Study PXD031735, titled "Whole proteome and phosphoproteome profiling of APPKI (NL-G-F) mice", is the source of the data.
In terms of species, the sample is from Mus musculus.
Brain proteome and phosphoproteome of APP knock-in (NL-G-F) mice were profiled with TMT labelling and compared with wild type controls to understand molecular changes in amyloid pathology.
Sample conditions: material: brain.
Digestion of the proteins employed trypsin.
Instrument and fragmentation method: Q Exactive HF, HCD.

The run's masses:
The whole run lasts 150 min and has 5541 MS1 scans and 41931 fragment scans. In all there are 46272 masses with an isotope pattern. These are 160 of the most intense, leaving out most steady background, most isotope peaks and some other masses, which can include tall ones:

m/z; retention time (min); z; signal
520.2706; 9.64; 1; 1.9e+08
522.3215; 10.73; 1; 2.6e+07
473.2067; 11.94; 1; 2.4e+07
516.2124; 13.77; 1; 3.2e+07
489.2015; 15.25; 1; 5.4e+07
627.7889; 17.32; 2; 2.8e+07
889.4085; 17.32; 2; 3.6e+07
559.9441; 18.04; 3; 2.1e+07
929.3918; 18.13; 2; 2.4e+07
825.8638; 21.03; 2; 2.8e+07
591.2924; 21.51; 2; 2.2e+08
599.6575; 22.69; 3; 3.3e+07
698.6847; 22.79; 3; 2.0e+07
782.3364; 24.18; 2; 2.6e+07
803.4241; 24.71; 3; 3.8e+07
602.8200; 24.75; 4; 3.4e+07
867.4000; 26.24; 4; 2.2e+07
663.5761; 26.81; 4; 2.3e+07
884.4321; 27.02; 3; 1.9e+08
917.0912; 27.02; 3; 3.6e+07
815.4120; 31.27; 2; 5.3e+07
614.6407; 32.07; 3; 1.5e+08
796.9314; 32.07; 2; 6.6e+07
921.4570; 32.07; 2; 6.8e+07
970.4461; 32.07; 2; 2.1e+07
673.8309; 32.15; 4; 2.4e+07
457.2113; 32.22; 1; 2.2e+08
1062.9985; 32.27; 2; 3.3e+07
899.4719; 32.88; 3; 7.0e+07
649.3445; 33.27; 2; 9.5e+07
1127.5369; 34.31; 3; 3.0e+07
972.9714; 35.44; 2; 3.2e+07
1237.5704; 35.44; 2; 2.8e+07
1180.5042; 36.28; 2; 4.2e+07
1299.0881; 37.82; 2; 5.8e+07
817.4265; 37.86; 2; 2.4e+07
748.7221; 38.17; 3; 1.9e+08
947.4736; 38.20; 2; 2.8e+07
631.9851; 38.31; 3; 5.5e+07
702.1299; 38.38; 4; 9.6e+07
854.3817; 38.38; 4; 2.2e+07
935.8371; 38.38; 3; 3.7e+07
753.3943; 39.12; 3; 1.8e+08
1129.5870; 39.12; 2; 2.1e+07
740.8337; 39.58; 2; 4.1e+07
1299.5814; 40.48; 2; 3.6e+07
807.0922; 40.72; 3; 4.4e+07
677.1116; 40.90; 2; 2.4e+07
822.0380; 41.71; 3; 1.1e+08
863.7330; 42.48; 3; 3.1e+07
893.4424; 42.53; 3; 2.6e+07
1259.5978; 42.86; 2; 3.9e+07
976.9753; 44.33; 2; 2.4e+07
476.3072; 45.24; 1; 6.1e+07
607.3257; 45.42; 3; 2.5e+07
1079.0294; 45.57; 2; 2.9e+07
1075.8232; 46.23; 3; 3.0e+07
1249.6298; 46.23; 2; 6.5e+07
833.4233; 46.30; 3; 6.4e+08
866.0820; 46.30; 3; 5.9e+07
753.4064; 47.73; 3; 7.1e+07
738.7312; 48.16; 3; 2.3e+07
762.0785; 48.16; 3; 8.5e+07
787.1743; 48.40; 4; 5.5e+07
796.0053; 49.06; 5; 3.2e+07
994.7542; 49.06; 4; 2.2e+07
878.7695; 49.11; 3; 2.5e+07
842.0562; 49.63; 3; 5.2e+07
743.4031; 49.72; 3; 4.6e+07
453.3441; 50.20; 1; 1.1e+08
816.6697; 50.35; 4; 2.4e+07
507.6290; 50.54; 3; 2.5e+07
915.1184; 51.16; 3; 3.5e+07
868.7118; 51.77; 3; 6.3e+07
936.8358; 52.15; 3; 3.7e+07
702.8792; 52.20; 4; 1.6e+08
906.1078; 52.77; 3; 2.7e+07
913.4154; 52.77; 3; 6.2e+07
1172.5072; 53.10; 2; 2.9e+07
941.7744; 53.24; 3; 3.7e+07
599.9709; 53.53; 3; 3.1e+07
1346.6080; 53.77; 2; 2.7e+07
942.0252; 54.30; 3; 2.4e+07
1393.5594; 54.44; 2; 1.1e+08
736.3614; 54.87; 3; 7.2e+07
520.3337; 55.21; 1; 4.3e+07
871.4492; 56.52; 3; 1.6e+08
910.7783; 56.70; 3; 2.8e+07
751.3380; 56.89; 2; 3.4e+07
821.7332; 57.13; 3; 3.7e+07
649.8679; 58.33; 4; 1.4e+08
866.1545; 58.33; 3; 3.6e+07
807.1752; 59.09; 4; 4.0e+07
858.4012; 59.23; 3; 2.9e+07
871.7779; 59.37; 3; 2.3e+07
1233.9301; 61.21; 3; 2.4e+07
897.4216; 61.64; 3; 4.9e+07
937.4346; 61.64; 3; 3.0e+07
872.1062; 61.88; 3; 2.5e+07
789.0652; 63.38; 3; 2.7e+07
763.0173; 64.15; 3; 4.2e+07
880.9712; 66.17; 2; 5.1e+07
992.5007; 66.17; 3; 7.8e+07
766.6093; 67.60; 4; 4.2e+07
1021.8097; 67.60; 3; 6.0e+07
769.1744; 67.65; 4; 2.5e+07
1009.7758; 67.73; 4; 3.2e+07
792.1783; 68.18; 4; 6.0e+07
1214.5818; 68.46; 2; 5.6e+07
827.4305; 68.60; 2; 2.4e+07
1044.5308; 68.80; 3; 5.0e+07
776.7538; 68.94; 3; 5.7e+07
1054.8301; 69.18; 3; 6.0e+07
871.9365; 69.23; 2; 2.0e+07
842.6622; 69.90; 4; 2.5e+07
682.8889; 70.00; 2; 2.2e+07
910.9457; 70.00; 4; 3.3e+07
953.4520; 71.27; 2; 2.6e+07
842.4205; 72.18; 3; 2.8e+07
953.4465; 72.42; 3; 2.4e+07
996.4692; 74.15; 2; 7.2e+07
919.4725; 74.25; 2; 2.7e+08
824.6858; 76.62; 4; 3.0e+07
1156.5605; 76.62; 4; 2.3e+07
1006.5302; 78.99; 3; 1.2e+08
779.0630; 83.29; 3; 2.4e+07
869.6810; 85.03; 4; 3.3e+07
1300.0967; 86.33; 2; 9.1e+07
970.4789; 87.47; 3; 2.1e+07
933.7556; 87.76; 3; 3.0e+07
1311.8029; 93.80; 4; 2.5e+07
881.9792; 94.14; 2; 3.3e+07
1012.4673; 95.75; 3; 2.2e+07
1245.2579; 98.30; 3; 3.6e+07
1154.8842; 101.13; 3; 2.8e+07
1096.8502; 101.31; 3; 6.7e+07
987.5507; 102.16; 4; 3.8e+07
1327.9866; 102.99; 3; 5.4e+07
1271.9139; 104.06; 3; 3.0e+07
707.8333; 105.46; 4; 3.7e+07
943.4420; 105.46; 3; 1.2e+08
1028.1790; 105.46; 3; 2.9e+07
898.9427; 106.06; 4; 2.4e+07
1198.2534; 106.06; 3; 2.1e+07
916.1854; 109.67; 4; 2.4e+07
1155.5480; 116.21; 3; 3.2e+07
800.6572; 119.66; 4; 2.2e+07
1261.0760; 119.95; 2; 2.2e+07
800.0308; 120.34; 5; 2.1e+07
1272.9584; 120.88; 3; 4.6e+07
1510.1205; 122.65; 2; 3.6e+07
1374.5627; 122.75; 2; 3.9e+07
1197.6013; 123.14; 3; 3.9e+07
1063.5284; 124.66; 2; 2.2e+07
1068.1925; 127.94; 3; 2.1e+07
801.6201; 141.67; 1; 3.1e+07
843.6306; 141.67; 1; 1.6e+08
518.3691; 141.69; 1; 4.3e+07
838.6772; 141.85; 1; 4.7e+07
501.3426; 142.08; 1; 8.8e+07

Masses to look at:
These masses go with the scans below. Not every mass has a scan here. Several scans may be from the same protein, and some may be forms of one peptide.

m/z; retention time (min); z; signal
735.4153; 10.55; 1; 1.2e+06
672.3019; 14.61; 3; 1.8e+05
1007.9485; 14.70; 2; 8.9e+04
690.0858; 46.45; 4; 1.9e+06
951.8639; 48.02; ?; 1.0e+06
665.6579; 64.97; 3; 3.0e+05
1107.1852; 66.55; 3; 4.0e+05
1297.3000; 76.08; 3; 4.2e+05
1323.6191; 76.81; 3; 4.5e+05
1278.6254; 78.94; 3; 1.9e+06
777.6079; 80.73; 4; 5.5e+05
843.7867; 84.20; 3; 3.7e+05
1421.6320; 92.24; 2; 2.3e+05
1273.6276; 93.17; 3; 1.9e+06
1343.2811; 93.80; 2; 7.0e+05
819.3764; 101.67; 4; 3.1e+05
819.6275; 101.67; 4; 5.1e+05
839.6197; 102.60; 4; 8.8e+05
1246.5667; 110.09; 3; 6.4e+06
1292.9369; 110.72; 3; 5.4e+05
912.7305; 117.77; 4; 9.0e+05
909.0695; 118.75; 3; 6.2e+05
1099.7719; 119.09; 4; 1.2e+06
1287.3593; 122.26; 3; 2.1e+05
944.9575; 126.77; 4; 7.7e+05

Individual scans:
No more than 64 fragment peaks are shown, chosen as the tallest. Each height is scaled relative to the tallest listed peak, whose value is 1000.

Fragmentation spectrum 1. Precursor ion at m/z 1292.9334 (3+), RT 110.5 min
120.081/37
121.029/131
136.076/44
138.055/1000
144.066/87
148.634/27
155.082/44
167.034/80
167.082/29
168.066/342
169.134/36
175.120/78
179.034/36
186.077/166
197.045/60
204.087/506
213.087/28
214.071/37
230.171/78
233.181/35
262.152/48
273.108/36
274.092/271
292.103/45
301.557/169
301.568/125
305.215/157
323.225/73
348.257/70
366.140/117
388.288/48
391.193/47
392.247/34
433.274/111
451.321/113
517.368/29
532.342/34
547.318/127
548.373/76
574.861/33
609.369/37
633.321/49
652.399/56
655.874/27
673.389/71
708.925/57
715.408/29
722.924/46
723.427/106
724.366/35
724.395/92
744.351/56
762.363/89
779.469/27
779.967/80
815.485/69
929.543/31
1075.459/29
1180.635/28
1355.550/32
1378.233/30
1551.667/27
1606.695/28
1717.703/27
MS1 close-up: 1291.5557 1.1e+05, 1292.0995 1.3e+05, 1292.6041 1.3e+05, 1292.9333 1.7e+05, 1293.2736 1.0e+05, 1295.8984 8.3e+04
Best candidate: [TMTpro]-QNPAK[TMTpro]S[Phospho]EVIAVEESGPVYDS[Phospho]EDELEESR picked at isotope +2 (75%); [TMTpro]-QNPAK[TMTpro]S[Phospho]EVIAVEES[Phospho]GPVYDSEDELEESR picked at isotope +2 (10%)
Annotated peaks under the best match: y1 = 175.12 | y2 = 262.15 | y3 = 391.19 | y5 = 633.32 | y6 = 762.36 | b1 = 433.27 | b2 = 547.32 | b4 = 715.41 | y6-18 = 744.35 | y9-98 = 1075.46 | y14-98 = 1606.70 | y23-18^2 = 1355.55 | b7-98^2 = 673.39 | b8-98^2 = 722.92 | b9-98^2 = 779.47 | Y immonium = 136.08 | whole tag = 305.22 | b8-98^2 iso1 = 723.43 | b9-98^2 iso1 = 779.97

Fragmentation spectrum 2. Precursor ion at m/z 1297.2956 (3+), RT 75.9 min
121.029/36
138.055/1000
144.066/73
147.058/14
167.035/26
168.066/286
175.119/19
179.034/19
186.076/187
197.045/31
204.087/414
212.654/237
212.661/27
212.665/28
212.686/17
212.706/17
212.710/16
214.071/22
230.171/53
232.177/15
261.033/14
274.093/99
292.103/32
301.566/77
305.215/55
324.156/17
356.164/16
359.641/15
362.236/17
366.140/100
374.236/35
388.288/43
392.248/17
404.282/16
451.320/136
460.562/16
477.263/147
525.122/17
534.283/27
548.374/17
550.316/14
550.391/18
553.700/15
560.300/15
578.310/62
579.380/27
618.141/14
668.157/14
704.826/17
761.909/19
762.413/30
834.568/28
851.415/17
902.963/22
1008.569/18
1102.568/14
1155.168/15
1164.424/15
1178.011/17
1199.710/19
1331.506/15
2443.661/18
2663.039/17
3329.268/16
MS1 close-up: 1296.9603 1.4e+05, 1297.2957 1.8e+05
Best candidate: [TMTpro]-GDTPPPETITDTNLET[Phospho]PSDTERQDQSVQK[TMTpro] picked at isotope +2 (25%); [TMTpro]-GDTPPPET[Phospho]ITDTNLETPSDTERQDQSVQK[TMTpro] picked at isotope +2 (20%); [TMTpro]-GDTPPPETITDTNLETPS[Phospho]DTERQDQSVQK[TMTpro] picked at isotope +2 (10%); [TMTpro]-GDTPPPETIT[Phospho]DTNLETPSDTERQDQSVQK[TMTpro] picked at isotope +2 (10%)
Annotated peaks under the best match: y1 = 451.32 | y2 = 579.38 | y6 = 1008.57 | y10^2 = 761.91 | b1 = 362.24 | b2 = 477.26 | b3 = 578.31 | y4-18^2 = 374.24 | b3-18 = 560.30 | a3 = 550.32 | whole tag = 305.22 | y10^2 iso1 = 762.41

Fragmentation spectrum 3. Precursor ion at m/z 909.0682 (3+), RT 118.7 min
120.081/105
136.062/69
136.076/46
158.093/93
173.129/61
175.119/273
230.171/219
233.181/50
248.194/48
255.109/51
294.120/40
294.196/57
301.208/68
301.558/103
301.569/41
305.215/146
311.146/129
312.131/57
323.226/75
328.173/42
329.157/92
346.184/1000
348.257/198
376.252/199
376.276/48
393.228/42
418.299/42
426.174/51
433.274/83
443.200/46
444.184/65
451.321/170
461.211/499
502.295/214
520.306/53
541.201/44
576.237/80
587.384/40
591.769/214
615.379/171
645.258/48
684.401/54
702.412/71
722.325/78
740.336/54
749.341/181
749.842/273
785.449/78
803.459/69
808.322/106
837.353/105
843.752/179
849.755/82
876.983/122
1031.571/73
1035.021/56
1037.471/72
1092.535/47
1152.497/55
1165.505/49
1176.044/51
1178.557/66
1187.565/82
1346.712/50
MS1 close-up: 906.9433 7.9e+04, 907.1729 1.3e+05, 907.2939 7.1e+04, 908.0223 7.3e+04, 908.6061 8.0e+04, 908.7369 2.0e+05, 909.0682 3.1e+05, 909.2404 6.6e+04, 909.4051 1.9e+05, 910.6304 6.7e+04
Best candidate: [TMTpro]-AGSIS[Phospho]TLDSLDFARYS[Phospho]DDGNR picked at isotope +1 (55%); [TMTpro]-AGS[Phospho]ISTLDSLDFARYS[Phospho]DDGNR picked at isotope +1 (25%); [TMTpro]-AGSIST[Phospho]LDSLDFARYS[Phospho]DDGNR picked at isotope +1 (20%)
Annotated peaks under the best match: y1 = 175.12 | y3 = 346.18 | y4 = 461.21 | y5 = 576.24 | b1 = 376.25 | b2 = 433.27 | b3 = 520.31 | y1-17 = 158.09 | y3-18 = 328.17 | y3-17 = 329.16 | y4-18 = 443.20 | y4-17 = 444.18 | y6-98 = 645.26 | y7-98 = 808.32 | y10-98^2 = 591.77 | y13-98^2 = 749.34 | b3-18 = 502.30 | b4-18 = 615.38 | b5-98 = 702.41 | b6-98 = 803.46 | b8-98 = 1031.57 | b11-98 = 1346.71 | a1 = 348.26 | F immonium = 120.08 | Y immonium = 136.08 | whole tag = 305.22 | y13-98^2 iso1 = 749.84

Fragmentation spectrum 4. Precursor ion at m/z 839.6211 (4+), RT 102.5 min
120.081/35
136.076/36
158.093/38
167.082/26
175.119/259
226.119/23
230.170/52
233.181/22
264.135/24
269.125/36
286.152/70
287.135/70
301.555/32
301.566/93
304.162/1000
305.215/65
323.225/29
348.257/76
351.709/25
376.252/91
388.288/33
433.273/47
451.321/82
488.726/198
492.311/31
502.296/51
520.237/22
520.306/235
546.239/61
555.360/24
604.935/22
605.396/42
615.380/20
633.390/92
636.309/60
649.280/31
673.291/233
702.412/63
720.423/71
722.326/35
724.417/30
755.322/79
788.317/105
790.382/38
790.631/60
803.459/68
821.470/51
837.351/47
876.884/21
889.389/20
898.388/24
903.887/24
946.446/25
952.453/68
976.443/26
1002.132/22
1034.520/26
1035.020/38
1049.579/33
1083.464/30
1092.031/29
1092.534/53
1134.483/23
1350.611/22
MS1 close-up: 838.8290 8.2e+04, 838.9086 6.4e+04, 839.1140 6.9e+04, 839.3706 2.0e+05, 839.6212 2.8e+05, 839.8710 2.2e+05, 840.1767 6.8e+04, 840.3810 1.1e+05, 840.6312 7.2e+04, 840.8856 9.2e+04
Best candidate: [TMTpro]-AGSISTLDS[Phospho]LDFARYS[Phospho]DDGNRETDER picked at isotope +1 (45%); [TMTpro]-AGSISTLDS[Phospho]LDFARY[Phospho]SDDGNRETDER picked at isotope +1 (30%); [TMTpro]-AGSISTLDSLDFARY[Phospho]S[Phospho]DDGNRETDER picked at isotope +1 (25%)
Annotated peaks under the best match: y1 = 175.12 | y2 = 304.16 | y4 = 520.24 | y5 = 649.28 | y8 = 976.44 | y8^2 = 488.73 | y9^2 = 546.24 | b1 = 376.25 | b2 = 433.27 | b3 = 520.31 | b4 = 633.39 | b5 = 720.42 | b6 = 821.47 | b8 = 1049.58 | y1-17 = 158.09 | y2-18 = 286.15 | y2-17 = 287.14 | b3-18 = 502.30 | b4-18 = 615.38 | b5-18 = 702.41 | b6-18 = 803.46 | a1 = 348.26 | a3 = 492.31 | a4 = 605.40 | F immonium = 120.08 | Y immonium = 136.08 | whole tag = 305.22

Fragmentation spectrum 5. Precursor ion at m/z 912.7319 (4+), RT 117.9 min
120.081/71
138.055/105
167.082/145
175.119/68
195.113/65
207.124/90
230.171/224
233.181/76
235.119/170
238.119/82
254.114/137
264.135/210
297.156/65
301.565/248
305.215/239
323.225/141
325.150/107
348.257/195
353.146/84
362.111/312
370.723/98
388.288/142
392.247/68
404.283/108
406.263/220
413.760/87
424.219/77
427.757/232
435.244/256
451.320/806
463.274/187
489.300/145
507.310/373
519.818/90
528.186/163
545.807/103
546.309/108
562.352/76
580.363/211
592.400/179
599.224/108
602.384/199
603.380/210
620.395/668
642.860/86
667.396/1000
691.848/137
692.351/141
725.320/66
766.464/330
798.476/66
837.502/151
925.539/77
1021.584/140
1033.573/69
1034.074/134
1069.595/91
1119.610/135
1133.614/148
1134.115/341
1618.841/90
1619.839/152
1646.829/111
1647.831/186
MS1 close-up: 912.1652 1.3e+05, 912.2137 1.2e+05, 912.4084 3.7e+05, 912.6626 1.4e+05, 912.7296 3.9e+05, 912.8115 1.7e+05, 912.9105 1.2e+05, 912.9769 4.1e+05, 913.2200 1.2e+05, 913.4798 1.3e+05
Best candidate: [TMTpro]-TTIPHALLTWRPTSGEAEPPS[Phospho]PSAVSEK[TMTpro] (98%)
Annotated peaks: y1 = 451.32 | y2 = 580.36 | y3 = 667.40 | y4 = 766.46 | y5 = 837.50 | y7 = 1021.58 | y10^2 = 691.85 | b1 = 406.26 | b2 = 507.31 | b3 = 620.40 | b5^2 = 427.76 | b6 = 925.54 | b6^2 = 463.27 | b7^2 = 519.82 | b16^2 = 1033.57 | b18^2 = 1133.61 | y2-18 = 562.35 | y8-98^2 = 545.81 | y10-98^2 = 642.86 | b2-18 = 489.30 | b3-18 = 602.38 | a3 = 592.40 | int PP = 195.11 | int PH-28 = 207.12 | int PH = 235.12 | int PPS[Phospho] = 362.11 | whole tag = 305.22 | y8-98^2 iso1 = 546.31 | y10^2 iso1 = 692.35 | b16^2 iso1 = 1034.07 | b18^2 iso1 = 1134.12

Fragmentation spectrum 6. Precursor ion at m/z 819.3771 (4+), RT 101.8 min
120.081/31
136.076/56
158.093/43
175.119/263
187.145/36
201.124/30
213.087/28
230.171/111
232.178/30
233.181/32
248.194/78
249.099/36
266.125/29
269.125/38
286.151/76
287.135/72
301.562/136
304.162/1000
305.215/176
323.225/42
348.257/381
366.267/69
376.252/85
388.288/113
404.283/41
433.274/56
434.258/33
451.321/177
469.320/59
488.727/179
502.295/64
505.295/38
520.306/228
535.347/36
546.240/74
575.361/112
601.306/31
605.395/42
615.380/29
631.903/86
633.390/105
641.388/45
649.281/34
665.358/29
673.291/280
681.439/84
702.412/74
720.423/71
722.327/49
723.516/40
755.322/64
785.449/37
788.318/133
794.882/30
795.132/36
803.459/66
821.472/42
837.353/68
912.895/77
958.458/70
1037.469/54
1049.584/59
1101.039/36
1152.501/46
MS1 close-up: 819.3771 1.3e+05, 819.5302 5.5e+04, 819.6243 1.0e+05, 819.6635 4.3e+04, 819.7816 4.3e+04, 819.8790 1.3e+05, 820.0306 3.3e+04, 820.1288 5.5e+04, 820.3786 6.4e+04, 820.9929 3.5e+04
Best candidate: [TMTpro]-AGSISTLDS[Phospho]LDFARYSDDGNRETDER (50%); [TMTpro]-AGSISTLDSLDFARYS[Phospho]DDGNRETDER (35%); [TMTpro]-AGSISTLDSLDFARY[Phospho]SDDGNRETDER (5%)
Annotated peaks under the best match: y1 = 175.12 | y2 = 304.16 | y5 = 649.28 | y8^2 = 488.73 | y9^2 = 546.24 | b1 = 376.25 | b2 = 433.27 | b3 = 520.31 | b4 = 633.39 | b5 = 720.42 | b6 = 821.47 | b8 = 1049.58 | y1-17 = 158.09 | y2-18 = 286.15 | y2-17 = 287.14 | b3-18 = 502.30 | b4-18 = 615.38 | b5-18 = 702.41 | b6-18 = 803.46 | b18-98^2 = 1101.04 | a1 = 348.26 | a4 = 605.40 | parent-98^4 = 794.88 | int SI = 201.12 | F immonium = 120.08 | Y immonium = 136.08 | whole tag = 305.22 | parent-98^4 iso1 = 795.13

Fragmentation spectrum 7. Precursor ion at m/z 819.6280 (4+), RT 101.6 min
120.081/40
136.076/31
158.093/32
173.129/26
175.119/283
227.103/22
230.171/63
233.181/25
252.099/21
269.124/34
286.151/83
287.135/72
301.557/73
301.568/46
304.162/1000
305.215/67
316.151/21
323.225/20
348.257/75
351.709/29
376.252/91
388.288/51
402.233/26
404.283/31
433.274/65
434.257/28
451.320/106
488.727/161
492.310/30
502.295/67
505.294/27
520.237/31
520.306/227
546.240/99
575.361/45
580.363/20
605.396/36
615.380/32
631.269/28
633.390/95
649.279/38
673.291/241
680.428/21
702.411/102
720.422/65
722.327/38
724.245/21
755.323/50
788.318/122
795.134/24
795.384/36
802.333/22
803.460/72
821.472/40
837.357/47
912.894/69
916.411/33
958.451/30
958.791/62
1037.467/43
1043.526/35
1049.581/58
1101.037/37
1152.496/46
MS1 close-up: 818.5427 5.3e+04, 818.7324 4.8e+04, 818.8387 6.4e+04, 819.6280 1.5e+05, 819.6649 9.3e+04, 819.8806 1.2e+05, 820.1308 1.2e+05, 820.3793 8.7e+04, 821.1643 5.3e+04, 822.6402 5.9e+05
Best candidate: [TMTpro]-AGSISTLDS[Phospho]LDFARYSDDGNRETDER picked at isotope +1 (50%); [TMTpro]-AGSISTLDSLDFARYS[Phospho]DDGNRETDER picked at isotope +1 (45%)
Annotated peaks under the best match: y1 = 175.12 | y2 = 304.16 | y4 = 520.24 | y5 = 649.28 | y8^2 = 488.73 | y9^2 = 546.24 | b1 = 376.25 | b2 = 433.27 | b3 = 520.31 | b4 = 633.39 | b5 = 720.42 | b6 = 821.47 | b8 = 1049.58 | y1-17 = 158.09 | y2-18 = 286.15 | y2-17 = 287.14 | y5-18 = 631.27 | b3-18 = 502.30 | b4-18 = 615.38 | b5-18 = 702.41 | b6-18 = 803.46 | b17-98^2 = 1043.53 | b18-98^2 = 1101.04 | a1 = 348.26 | a3 = 492.31 | a4 = 605.40 | F immonium = 120.08 | Y immonium = 136.08 | whole tag = 305.22

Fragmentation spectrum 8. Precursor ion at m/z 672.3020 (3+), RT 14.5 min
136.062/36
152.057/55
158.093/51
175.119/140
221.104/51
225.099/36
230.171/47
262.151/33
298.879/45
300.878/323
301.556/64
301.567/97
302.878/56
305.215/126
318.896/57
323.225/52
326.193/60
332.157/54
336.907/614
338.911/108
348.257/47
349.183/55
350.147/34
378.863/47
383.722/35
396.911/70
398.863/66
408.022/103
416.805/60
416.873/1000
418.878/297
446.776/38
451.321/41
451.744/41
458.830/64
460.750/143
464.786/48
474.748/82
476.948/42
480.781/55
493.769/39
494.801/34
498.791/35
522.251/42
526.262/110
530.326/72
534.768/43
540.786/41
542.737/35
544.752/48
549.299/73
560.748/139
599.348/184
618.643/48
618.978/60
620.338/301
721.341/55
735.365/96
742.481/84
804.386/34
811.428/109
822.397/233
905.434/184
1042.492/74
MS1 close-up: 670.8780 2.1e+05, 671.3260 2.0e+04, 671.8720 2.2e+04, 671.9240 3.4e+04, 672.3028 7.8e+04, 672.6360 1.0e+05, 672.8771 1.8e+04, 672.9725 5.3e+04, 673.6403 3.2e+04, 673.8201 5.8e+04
Best candidate: [TMTpro]-PQS[Phospho]PDHM[Oxidation]SDASISSR (99%)
Annotated peaks: y1 = 175.12 | y2 = 262.15 | y3 = 349.18 | y5 = 549.30 | y6 = 620.34 | y7 = 735.37 | y8 = 822.40 | b2 = 530.33 | y1-17 = 158.09 | y3-17 = 332.16 | y8-18 = 804.39 | y9-64 = 905.43 | y10-64 = 1042.49 | b3-98 = 599.35 | b5-98 = 811.43 | b6-98^2 = 474.75 | int PDH = 350.15 | whole tag = 305.22

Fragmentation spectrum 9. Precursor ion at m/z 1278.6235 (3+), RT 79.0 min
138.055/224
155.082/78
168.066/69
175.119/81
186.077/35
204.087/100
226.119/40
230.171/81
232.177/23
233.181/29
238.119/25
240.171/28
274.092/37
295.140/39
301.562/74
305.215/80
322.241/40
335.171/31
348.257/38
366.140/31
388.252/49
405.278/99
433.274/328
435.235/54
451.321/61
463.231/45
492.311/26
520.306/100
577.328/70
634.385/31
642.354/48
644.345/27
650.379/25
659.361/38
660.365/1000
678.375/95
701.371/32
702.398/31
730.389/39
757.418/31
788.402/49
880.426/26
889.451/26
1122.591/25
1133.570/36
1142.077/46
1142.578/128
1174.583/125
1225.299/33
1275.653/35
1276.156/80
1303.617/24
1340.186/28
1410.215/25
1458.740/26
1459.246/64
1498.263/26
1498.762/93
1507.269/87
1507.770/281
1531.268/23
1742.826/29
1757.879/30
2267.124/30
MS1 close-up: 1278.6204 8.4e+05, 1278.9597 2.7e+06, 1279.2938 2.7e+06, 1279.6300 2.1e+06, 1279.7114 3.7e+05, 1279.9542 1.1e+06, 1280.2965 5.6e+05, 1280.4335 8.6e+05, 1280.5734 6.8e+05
Best candidate: [TMTpro]-QSGT[Phospho]PPGM[Oxidation]GAPGIPGASIVGGAGGREPSTTSGGGQLNR (75%); [TMTpro]-QSGTPPGM[Oxidation]GAPGIPGAS[Phospho]IVGGAGGREPSTTSGGGQLNR (10%)
Annotated peaks under the best match: y1 = 175.12 | y6 = 644.35 | y7 = 701.37 | y8 = 788.40 | y9 = 889.45 | y12 = 1174.58 | y13 = 1303.62 | y25^2 = 1142.08 | y28^2 = 1275.65 | b1 = 433.27 | b2 = 520.31 | b3 = 577.33 | y25-17^2 = 1133.57 | b4-98 = 660.37 | b5-98 = 757.42 | a1 = 405.28 | a2 = 492.31 | int PG = 155.08 | int GAP = 226.12 | whole tag = 305.22 | y28^2 iso1 = 1276.16

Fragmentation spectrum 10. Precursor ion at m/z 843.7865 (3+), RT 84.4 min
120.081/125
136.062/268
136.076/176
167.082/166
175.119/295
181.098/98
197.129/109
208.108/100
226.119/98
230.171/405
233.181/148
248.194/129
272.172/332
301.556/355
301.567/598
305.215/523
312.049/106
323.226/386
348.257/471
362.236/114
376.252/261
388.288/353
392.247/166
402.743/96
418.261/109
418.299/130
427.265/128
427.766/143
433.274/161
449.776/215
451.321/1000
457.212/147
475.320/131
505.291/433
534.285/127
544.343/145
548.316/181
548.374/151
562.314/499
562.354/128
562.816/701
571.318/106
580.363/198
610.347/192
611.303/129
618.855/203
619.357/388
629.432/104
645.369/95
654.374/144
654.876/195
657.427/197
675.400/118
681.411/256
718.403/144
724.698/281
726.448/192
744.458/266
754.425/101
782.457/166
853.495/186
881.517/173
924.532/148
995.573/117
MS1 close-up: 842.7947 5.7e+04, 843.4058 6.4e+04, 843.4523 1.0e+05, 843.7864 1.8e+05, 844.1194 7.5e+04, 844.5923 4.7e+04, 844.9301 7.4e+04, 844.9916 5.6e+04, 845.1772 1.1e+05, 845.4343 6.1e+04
Best candidate: [TMTpro]-GIS[Phospho]LSHQNLAQAAATTEK[TMTpro] picked at isotope +1 (50%); [TMTpro]-GISLS[Phospho]HQNLAQAAATTEK[TMTpro] picked at isotope +1 (40%)
Annotated peaks under the best match: y1 = 451.32 | y2 = 580.36 | y3 = 681.41 | y4 = 782.46 | y5 = 853.50 | y6 = 924.53 | y7 = 995.57 | y8^2 = 562.31 | y10^2 = 654.37 | b1 = 362.24 | b2 = 475.32 | b8^2 = 611.30 | y2-18 = 562.35 | y10-18^2 = 645.37 | b3-98 = 544.34 | b4-98 = 657.43 | b5-98 = 744.46 | b6-98 = 881.52 | b7-98^2 = 505.29 | b9-98^2 = 618.86 | b11-98^2 = 718.40 | whole tag = 305.22 | y8^2 iso1 = 562.82 | b9-98^2 iso1 = 619.36 | y10^2 iso1 = 654.88

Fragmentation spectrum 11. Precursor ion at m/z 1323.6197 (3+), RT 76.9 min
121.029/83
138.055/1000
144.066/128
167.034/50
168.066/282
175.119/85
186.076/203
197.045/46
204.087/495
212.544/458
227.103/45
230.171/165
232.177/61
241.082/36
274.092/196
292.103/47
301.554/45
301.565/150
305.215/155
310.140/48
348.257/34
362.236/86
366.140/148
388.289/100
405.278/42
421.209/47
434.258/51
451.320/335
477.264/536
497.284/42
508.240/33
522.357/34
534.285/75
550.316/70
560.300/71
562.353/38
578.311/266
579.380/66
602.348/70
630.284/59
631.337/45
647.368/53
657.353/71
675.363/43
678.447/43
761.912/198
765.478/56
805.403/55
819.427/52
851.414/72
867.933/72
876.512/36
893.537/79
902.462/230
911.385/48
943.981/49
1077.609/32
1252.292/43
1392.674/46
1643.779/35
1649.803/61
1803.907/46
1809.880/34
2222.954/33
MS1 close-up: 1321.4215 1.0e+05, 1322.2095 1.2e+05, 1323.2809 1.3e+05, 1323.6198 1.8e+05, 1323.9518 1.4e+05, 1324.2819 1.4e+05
Best candidate: [TMTpro]-GDTPPPET[Phospho]ITDTNLETPS[Phospho]DTERQDQSVQK[TMTpro] picked at isotope +1 (55%); [TMTpro]-GDTPPPETIT[Phospho]DTNLETPS[Phospho]DTERQDQSVQK[TMTpro] picked at isotope +1 (15%); [TMTpro]-GDTPPPETITDTNLET[Phospho]PS[Phospho]DTERQDQSVQK[TMTpro] picked at isotope +1 (10%)
Annotated peaks under the best match: y1 = 451.32 | y2 = 579.38 | y3 = 678.45 | y4 = 765.48 | y5 = 893.54 | y10^2 = 761.91 | y11^2 = 819.43 | b1 = 362.24 | b2 = 477.26 | b3 = 578.31 | b4 = 675.36 | y2-17 = 562.35 | y5-17 = 876.51 | y13-98 = 1803.91 | y13-98^2 = 902.46 | b3-18 = 560.30 | b4-18 = 657.35 | a3 = 550.32 | a4 = 647.37 | int PPPE = 421.21 | whole tag = 305.22

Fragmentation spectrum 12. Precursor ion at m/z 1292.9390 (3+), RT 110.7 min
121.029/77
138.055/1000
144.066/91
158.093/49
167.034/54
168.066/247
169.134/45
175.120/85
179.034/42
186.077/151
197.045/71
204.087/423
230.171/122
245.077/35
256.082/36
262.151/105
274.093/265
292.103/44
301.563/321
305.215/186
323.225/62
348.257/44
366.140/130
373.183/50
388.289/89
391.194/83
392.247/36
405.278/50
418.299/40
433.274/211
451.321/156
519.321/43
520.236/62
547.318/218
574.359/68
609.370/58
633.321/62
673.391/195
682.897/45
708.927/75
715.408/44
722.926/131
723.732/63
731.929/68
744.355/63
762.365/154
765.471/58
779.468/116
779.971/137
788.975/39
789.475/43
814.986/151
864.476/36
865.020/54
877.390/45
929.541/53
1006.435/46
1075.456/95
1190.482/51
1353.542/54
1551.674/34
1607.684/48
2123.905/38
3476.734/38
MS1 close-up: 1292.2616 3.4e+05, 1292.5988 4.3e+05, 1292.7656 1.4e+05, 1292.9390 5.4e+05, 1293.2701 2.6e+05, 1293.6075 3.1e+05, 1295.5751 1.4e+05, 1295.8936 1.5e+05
Best candidate: [TMTpro]-QNPAK[TMTpro]S[Phospho]EVIAVEESGPVYDS[Phospho]EDELEESR picked at isotope +2 (99%)
Annotated peaks: y1 = 175.12 | y2 = 262.15 | y3 = 391.19 | y4 = 520.24 | y5 = 633.32 | y6 = 762.37 | y7 = 877.39 | y8 = 1006.44 | b1 = 433.27 | b2 = 547.32 | b4 = 715.41 | b5^2 = 574.36 | y1-17 = 158.09 | y3-18 = 373.18 | y6-18 = 744.36 | y9-98 = 1075.46 | y10-98 = 1190.48 | y11-98 = 1353.54 | b7-98^2 = 673.39 | b8-98^2 = 722.93 | b9-98^2 = 779.47 | b10-98^2 = 814.99 | a1 = 405.28 | a2 = 519.32 | whole tag = 305.22 | b9-98^2 iso1 = 779.97

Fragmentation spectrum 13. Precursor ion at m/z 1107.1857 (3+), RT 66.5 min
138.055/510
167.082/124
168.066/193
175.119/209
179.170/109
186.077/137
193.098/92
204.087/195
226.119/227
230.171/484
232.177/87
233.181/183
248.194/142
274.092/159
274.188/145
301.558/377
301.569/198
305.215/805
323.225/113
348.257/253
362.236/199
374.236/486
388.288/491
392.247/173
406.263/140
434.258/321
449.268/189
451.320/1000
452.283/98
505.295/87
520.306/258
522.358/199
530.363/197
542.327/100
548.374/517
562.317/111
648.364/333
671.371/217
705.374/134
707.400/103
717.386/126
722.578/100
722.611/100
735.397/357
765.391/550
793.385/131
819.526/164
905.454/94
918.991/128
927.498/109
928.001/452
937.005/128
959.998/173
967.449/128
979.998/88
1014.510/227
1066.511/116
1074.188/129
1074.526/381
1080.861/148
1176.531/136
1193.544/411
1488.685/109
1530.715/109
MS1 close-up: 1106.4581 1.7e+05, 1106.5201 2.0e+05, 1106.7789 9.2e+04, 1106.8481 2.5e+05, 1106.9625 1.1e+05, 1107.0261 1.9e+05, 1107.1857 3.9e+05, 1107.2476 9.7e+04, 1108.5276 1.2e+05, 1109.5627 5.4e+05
Best candidate: [TMTpro]-GSAQSPQET[Phospho]GEISRPQSPESDRDIFGAS picked at isotope +2 (30%); [TMTpro]-GSAQSPQETGEISRPQS[Phospho]PESDRDIFGAS picked at isotope +2 (25%); [TMTpro]-GSAQS[Phospho]PQETGEISRPQSPESDRDIFGAS picked at isotope +2 (20%); [TMTpro]-GSAQSPQETGEISRPQ[Deamidated]S[Phospho]PESDRDIFGAS picked at isotope +1 (10%)
Annotated peaks under the best match: y7 = 765.39 | y9 = 967.45 | y11 = 1193.54 | b1 = 362.24 | b2 = 449.27 | b3 = 520.31 | b4 = 648.36 | b5 = 735.40 | b5-18 = 717.39 | a5 = 707.40 | whole tag = 305.22

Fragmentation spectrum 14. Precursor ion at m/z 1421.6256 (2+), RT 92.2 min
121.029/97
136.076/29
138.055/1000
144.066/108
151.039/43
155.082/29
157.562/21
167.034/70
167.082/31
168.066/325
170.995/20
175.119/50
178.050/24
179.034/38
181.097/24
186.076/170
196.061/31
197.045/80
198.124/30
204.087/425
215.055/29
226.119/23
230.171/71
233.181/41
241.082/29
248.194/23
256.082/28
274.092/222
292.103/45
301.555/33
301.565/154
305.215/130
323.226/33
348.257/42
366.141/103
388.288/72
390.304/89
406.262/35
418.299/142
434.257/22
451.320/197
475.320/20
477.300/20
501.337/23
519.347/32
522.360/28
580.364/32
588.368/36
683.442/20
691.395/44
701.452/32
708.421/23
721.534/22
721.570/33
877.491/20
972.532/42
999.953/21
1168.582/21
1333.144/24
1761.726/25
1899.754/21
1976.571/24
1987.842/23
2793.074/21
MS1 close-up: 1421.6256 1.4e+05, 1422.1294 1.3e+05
Best candidate: [TMTpro]-LTS[Phospho]IGSDEDEET[Phospho]ETYQEK[TMTpro] (55%); [TMTpro]-LTS[Phospho]IGS[Phospho]DEDEETETYQEK[TMTpro] (20%); [TMTpro]-LTSIGS[Phospho]DEDEET[Phospho]ETYQEK[TMTpro] (15%)
Annotated peaks under the best match: y1 = 451.32 | y2 = 580.36 | y3 = 708.42 | y5 = 972.53 | b1 = 418.30 | b2 = 519.35 | y3-17 = 691.40 | b2-18 = 501.34 | b3-98 = 588.37 | b4-98 = 701.45 | a1 = 390.30 | Y immonium = 136.08 | whole tag = 305.22

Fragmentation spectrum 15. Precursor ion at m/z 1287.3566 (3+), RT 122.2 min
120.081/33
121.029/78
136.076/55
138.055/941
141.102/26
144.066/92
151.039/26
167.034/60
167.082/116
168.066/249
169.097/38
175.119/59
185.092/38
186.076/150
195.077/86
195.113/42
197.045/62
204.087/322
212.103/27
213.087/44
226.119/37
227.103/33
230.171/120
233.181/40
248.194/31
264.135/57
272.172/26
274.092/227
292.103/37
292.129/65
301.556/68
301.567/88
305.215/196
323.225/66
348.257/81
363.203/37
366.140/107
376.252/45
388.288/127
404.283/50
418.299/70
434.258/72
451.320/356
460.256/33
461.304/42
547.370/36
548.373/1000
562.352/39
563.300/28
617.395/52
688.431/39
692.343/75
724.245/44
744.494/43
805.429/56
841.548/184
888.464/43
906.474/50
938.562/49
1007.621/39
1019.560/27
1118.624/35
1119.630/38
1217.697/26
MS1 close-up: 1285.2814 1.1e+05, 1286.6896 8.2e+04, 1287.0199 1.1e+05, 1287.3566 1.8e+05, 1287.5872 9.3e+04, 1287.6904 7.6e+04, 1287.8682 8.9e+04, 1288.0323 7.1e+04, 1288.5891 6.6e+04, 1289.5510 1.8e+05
Best candidate: [TMTpro]-EEELTLVVVPRPEGVGTESSTAPAPS[Phospho]PPVPK[TMTpro] picked at isotope +2 (75%)
Annotated peaks: y1 = 451.32 | y2 = 548.37 | y4 = 744.49 | y5 = 841.55 | b1 = 434.26 | b2 = 563.30 | b3 = 692.34 | b4 = 805.43 | b5 = 906.47 | b6 = 1019.56 | b7 = 1118.62 | b8 = 1217.70 | y7-98 = 1007.62 | b5-18 = 888.46 | whole tag = 305.22 | b7 iso1 = 1119.63

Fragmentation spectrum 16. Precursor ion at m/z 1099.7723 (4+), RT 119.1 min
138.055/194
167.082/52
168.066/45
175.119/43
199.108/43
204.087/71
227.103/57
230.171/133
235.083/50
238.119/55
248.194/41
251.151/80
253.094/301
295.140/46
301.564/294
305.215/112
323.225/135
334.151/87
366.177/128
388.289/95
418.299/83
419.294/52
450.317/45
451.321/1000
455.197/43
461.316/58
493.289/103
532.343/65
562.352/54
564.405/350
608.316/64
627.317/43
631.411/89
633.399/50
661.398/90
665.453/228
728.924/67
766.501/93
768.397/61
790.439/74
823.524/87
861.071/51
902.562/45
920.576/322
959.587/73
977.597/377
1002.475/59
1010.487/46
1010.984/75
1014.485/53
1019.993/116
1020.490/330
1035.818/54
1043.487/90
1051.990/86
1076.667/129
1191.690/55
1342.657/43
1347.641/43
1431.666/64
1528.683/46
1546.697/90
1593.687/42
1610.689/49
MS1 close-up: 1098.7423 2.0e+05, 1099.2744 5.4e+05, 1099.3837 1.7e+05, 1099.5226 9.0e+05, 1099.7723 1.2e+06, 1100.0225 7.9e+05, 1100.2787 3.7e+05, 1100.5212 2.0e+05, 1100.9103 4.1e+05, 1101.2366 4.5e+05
Best candidate: [TMTpro]-RAEETGM[Oxidation]SSEDDGLPRS[Phospho]PPEMS[Phospho]LLHDVGPGTTIK[TMTpro] picked at isotope +2 (30%); [TMTpro]-RAEETGMSSEDDGLPRS[Phospho]PPEM[Oxidation]S[Phospho]LLHDVGPGTTIK[TMTpro] picked at isotope +2 (15%); [TMTpro]-RAEETGMSS[Phospho]EDDGLPRS[Phospho]PPEM[Oxidation]SLLHDVGPGTTIK[TMTpro] picked at isotope +2 (10%); [TMTpro]-RAEETGMS[Phospho]SEDDGLPRS[Phospho]PPEM[Oxidation]SLLHDVGPGTTIK[TMTpro] picked at isotope +2 (10%)
Annotated peaks under the best match: y1 = 451.32 | y2 = 564.41 | y3 = 665.45 | y4 = 766.50 | y5 = 823.52 | y6 = 920.58 | y7 = 977.60 | y8 = 1076.67 | y9 = 1191.69 | b1 = 461.32 | b3 = 661.40 | b4 = 790.44 | y6-18 = 902.56 | y7-18 = 959.59 | b12-18 = 1610.69 | b25-17^2 = 1593.69 | a3 = 633.40 | int PE-28 = 199.11 | int PE = 227.10 | int LH = 251.15 | int HD = 253.09 | int LHD = 366.18 | int PPEM = 455.20 | whole tag = 305.22

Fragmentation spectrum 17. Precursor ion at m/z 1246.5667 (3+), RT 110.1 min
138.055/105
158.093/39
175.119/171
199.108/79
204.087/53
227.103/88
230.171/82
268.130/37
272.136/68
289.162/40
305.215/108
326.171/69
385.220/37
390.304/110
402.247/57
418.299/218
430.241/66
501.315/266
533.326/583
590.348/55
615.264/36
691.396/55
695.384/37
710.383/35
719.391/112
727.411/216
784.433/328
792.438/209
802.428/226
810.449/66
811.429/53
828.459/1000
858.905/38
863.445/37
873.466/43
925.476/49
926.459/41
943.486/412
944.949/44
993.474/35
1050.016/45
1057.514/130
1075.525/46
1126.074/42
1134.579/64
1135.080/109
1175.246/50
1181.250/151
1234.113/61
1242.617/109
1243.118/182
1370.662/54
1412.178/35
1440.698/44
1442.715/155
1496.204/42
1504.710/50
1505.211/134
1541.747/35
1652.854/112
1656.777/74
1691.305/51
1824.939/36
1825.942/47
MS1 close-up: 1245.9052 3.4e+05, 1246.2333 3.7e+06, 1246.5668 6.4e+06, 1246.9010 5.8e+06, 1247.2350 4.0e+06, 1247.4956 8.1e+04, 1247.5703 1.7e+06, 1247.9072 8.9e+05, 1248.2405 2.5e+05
Best candidate: [TMTpro]-LDGET[Phospho]ASDS[Phospho]ESRAETAPLPTSVDDTPEVLNR picked at isotope +1 (30%); [TMTpro]-LDGET[Phospho]AS[Phospho]DSESRAETAPLPTSVDDTPEVLNR picked at isotope +1 (30%); [TMTpro]-LDGETAS[Phospho]DS[Phospho]ESRAETAPLPTSVDDTPEVLNR picked at isotope +1 (20%); [TMTpro]-LDGET[Phospho]ASDSES[Phospho]RAETAPLPTSVDDTPEVLNR picked at isotope +1 (5%)
Annotated peaks under the best match: y1 = 175.12 | y2 = 289.16 | y3 = 402.25 | y4 = 501.32 | y6 = 727.41 | y7 = 828.46 | y8 = 943.49 | y13 = 1442.72 | y15 = 1652.85 | y17 = 1824.94 | y21^2 = 1134.58 | b1 = 418.30 | b2 = 533.33 | b3 = 590.35 | b4 = 719.39 | y1-17 = 158.09 | y2-17 = 272.14 | y3-17 = 385.22 | y6-17 = 710.38 | y7-18 = 810.45 | y7-17 = 811.43 | y8-18 = 925.48 | y8-17 = 926.46 | y21-17^2 = 1126.07 | b5-98 = 802.43 | b6-98 = 873.47 | b8-98 = 1075.53 | a1 = 390.30 | a4 = 691.40 | int PT = 199.11 | int PE = 227.10 | int PEV = 326.17 | int PTSVDD = 615.26 | whole tag = 305.22 | y21^2 iso1 = 1135.08 | y17 iso1 = 1825.94

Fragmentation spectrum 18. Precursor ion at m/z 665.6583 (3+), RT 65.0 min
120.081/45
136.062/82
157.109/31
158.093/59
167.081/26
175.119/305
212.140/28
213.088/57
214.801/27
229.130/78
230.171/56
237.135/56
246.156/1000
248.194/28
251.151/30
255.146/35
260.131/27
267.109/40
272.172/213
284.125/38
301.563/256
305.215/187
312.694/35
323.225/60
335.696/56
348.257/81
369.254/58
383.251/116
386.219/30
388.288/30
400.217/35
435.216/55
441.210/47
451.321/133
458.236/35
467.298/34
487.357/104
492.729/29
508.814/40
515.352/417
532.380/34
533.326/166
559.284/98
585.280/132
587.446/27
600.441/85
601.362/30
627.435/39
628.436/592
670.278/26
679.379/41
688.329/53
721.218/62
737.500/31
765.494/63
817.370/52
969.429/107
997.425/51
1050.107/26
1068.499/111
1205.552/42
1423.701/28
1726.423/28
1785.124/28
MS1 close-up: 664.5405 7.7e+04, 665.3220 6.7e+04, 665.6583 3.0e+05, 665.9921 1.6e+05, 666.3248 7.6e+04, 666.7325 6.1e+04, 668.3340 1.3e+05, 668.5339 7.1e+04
Best candidate: [TMTpro]-PLLHVS[Phospho]M[Oxidation]EETPDAR (99%)
Annotated peaks: y1 = 175.12 | y2 = 246.16 | y4 = 458.24 | y5 = 559.28 | y6 = 688.33 | y7 = 817.37 | b2 = 515.35 | b3 = 628.44 | b4 = 765.49 | b4^2 = 383.25 | y1-18 = 157.11 | y1-17 = 158.09 | y2-17 = 229.13 | y4-17 = 441.21 | b6-98^2 = 467.30 | a2 = 487.36 | a3 = 600.44 | a4 = 737.50 | int PD = 213.09 | int HV = 237.14 | int LH = 251.15 | int PDA = 284.13 | whole tag = 305.22

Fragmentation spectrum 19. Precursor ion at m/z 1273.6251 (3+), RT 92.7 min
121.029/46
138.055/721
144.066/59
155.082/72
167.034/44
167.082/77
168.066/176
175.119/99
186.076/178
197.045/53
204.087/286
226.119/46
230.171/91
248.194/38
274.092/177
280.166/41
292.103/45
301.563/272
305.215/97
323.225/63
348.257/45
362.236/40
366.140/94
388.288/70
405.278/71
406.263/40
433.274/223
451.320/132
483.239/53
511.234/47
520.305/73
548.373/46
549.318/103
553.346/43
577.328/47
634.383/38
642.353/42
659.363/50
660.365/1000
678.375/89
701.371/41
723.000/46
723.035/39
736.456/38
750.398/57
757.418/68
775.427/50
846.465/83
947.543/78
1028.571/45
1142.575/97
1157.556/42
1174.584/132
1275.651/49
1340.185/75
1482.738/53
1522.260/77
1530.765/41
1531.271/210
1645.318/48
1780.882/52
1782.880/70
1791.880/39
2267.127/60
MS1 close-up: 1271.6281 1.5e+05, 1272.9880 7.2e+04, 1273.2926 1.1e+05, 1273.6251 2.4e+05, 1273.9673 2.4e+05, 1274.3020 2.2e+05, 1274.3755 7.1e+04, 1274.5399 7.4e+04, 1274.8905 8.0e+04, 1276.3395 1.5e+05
Best candidate: [TMTpro]-QSGT[Phospho]PPGMGAPGIPGASIVGGAGGREPSTTSGGGQLNR picked at isotope +1 (30%); [TMTpro]-QSGTPPGMGAPGIPGAS[Phospho]IVGGAGGREPSTTSGGGQLNR picked at isotope +1 (25%)
Annotated peaks under the best match: y1 = 175.12 | y7 = 701.37 | y12 = 1174.58 | y28^2 = 1275.65 | y34^2 = 1530.77 | b1 = 433.27 | b2 = 520.31 | b3 = 577.33 | y12-17 = 1157.56 | y34-17^2 = 1522.26 | b4-98 = 660.37 | b5-98 = 757.42 | a1 = 405.28 | int GAP = 226.12 | int PPGMGA = 511.23 | whole tag = 305.22 | y34^2 iso1 = 1531.27

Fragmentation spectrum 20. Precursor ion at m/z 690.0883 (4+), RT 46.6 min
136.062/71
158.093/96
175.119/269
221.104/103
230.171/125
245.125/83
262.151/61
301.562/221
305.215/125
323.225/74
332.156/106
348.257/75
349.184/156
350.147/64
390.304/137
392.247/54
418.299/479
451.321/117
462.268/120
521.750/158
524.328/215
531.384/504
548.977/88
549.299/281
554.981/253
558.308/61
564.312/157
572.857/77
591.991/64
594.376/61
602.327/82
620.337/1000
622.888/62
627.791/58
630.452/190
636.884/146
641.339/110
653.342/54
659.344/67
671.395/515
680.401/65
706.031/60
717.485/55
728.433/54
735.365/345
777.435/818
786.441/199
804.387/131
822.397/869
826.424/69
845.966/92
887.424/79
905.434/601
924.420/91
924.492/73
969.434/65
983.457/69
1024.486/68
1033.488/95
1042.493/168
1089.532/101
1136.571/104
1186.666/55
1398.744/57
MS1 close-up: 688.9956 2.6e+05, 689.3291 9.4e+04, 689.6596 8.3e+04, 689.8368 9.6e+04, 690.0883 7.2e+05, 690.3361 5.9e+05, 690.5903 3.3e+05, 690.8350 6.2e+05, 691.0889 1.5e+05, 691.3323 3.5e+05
Relative to scan 8, the neutral mass is about 742.44 Da heavier. The peaks in common include that scan's y1, y2, y3, y5, y6, y7 and y8.
Best candidate: [TMTpro]-ILVSSSRPQS[Phospho]PDHM[Oxidation]SDASISSR (98%)
Annotated peaks: y1 = 175.12 | y2 = 262.15 | y3 = 349.18 | y4 = 462.27 | y5 = 549.30 | y6 = 620.34 | y7 = 735.37 | y8 = 822.40 | y9 = 969.43 | b1 = 418.30 | b2 = 531.38 | b3 = 630.45 | b4 = 717.49 | b7^2 = 524.33 | b8^2 = 572.86 | b9^2 = 636.88 | b12^2 = 826.42 | y1-17 = 158.09 | y2-17 = 245.13 | y3-17 = 332.16 | y6-18 = 602.33 | y8-18 = 804.39 | y9-64 = 905.43 | y10-64 = 1042.49 | b10-98^2 = 671.40 | b12-98^2 = 777.44 | b13-98^2 = 845.97 | a1 = 390.30 | int PDH = 350.15 | whole tag = 305.22

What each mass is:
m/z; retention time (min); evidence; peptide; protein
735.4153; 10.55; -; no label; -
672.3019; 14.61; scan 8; [TMTpro]-PQS[Phospho]PDHM[Oxidation]SDASISSR; Cracdl
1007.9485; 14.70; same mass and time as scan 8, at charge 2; [TMTpro]-PQS[Phospho]PDHM[Oxidation]SDASISSR; Cracdl
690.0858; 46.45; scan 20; [TMTpro]-ILVSSSRPQS[Phospho]PDHM[Oxidation]SDASISSR; Cracdl
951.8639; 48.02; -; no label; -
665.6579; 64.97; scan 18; [TMTpro]-PLLHVS[Phospho]M[Oxidation]EETPDAR; Cracdl
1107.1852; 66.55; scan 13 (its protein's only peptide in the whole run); [TMTpro]-GSAQSPQET[Phospho]GEISRPQSPESDRDIFGAS picked at isotope +2 (only a guess); Kcnh1, if the peptide is right (rests on one peptide)
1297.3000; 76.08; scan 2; [TMTpro]-GDTPPPETITDTNLET[Phospho]PSDTERQDQSVQK[TMTpro] picked at isotope +2 (only a guess); Cracdl, if the peptide is right
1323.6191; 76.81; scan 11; [TMTpro]-GDTPPPET[Phospho]ITDTNLETPS[Phospho]DTERQDQSVQK[TMTpro] picked at isotope +1 (uncertain); Cracdl, if the peptide is right
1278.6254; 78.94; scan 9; [TMTpro]-QSGT[Phospho]PPGM[Oxidation]GAPGIPGASIVGGAGGREPSTTSGGGQLNR (site uncertain); Relch
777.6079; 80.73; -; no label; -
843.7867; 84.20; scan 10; [TMTpro]-GIS[Phospho]LSHQNLAQAAATTEK[TMTpro] picked at isotope +1 (site uncertain); Cracdl
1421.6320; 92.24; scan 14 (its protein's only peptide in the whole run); [TMTpro]-LTS[Phospho]IGSDEDEET[Phospho]ETYQEK[TMTpro] (site uncertain); Slc12a6 (rests on one peptide)
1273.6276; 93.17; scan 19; [TMTpro]-QSGT[Phospho]PPGMGAPGIPGASIVGGAGGREPSTTSGGGQLNR picked at isotope +1 (only a guess); Relch, if the peptide is right
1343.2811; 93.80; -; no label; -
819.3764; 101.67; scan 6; [TMTpro]-AGSISTLDS[Phospho]LDFARYSDDGNRETDER (site uncertain); Relch
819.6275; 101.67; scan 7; [TMTpro]-AGSISTLDS[Phospho]LDFARYSDDGNRETDER picked at isotope +1 (site uncertain); Relch
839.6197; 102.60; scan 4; [TMTpro]-AGSISTLDS[Phospho]LDFARYS[Phospho]DDGNRETDER picked at isotope +1 (site uncertain); Relch
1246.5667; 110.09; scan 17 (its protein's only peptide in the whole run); [TMTpro]-LDGET[Phospho]ASDS[Phospho]ESRAETAPLPTSVDDTPEVLNR picked at isotope +1 (site uncertain); Cds2 (rests on one peptide)
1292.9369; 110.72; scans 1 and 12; [TMTpro]-QNPAK[TMTpro]S[Phospho]EVIAVEESGPVYDS[Phospho]EDELEESR picked at isotope +2; Cracdl
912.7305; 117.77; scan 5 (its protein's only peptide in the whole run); [TMTpro]-TTIPHALLTWRPTSGEAEPPS[Phospho]PSAVSEK[TMTpro]; Arfgef1 (rests on one peptide)
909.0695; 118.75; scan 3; [TMTpro]-AGSIS[Phospho]TLDSLDFARYS[Phospho]DDGNR picked at isotope +1 (site uncertain); Relch
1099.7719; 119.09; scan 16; [TMTpro]-RAEETGM[Oxidation]SSEDDGLPRS[Phospho]PPEMS[Phospho]LLHDVGPGTTIK[TMTpro] picked at isotope +2 (only a guess); Cracdl, if the peptide is right
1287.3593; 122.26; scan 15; [TMTpro]-EEELTLVVVPRPEGVGTESSTAPAPS[Phospho]PPVPK[TMTpro] picked at isotope +2 (uncertain); Cracdl, if the peptide is right
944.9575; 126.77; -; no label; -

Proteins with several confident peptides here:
- Scans 1, 8, 10, 12, 18 and 20: 5 peptides of Capping protein inhibiting regulator of actin like (Cracdl, E9Q3M9). These scans cover residues 56-83, 180-201, 272-285 and 1121-1138 of its 1175 residues. Scans 2, 11, 15 and 16 may belong here too.
- Scans 3, 4, 6, 7 and 9: 3 peptides of RAB11-binding protein RELCH (Relch, Q148V7). These scans cover residues 140-203 of its 1216 residues. Scan 19 may belong here too.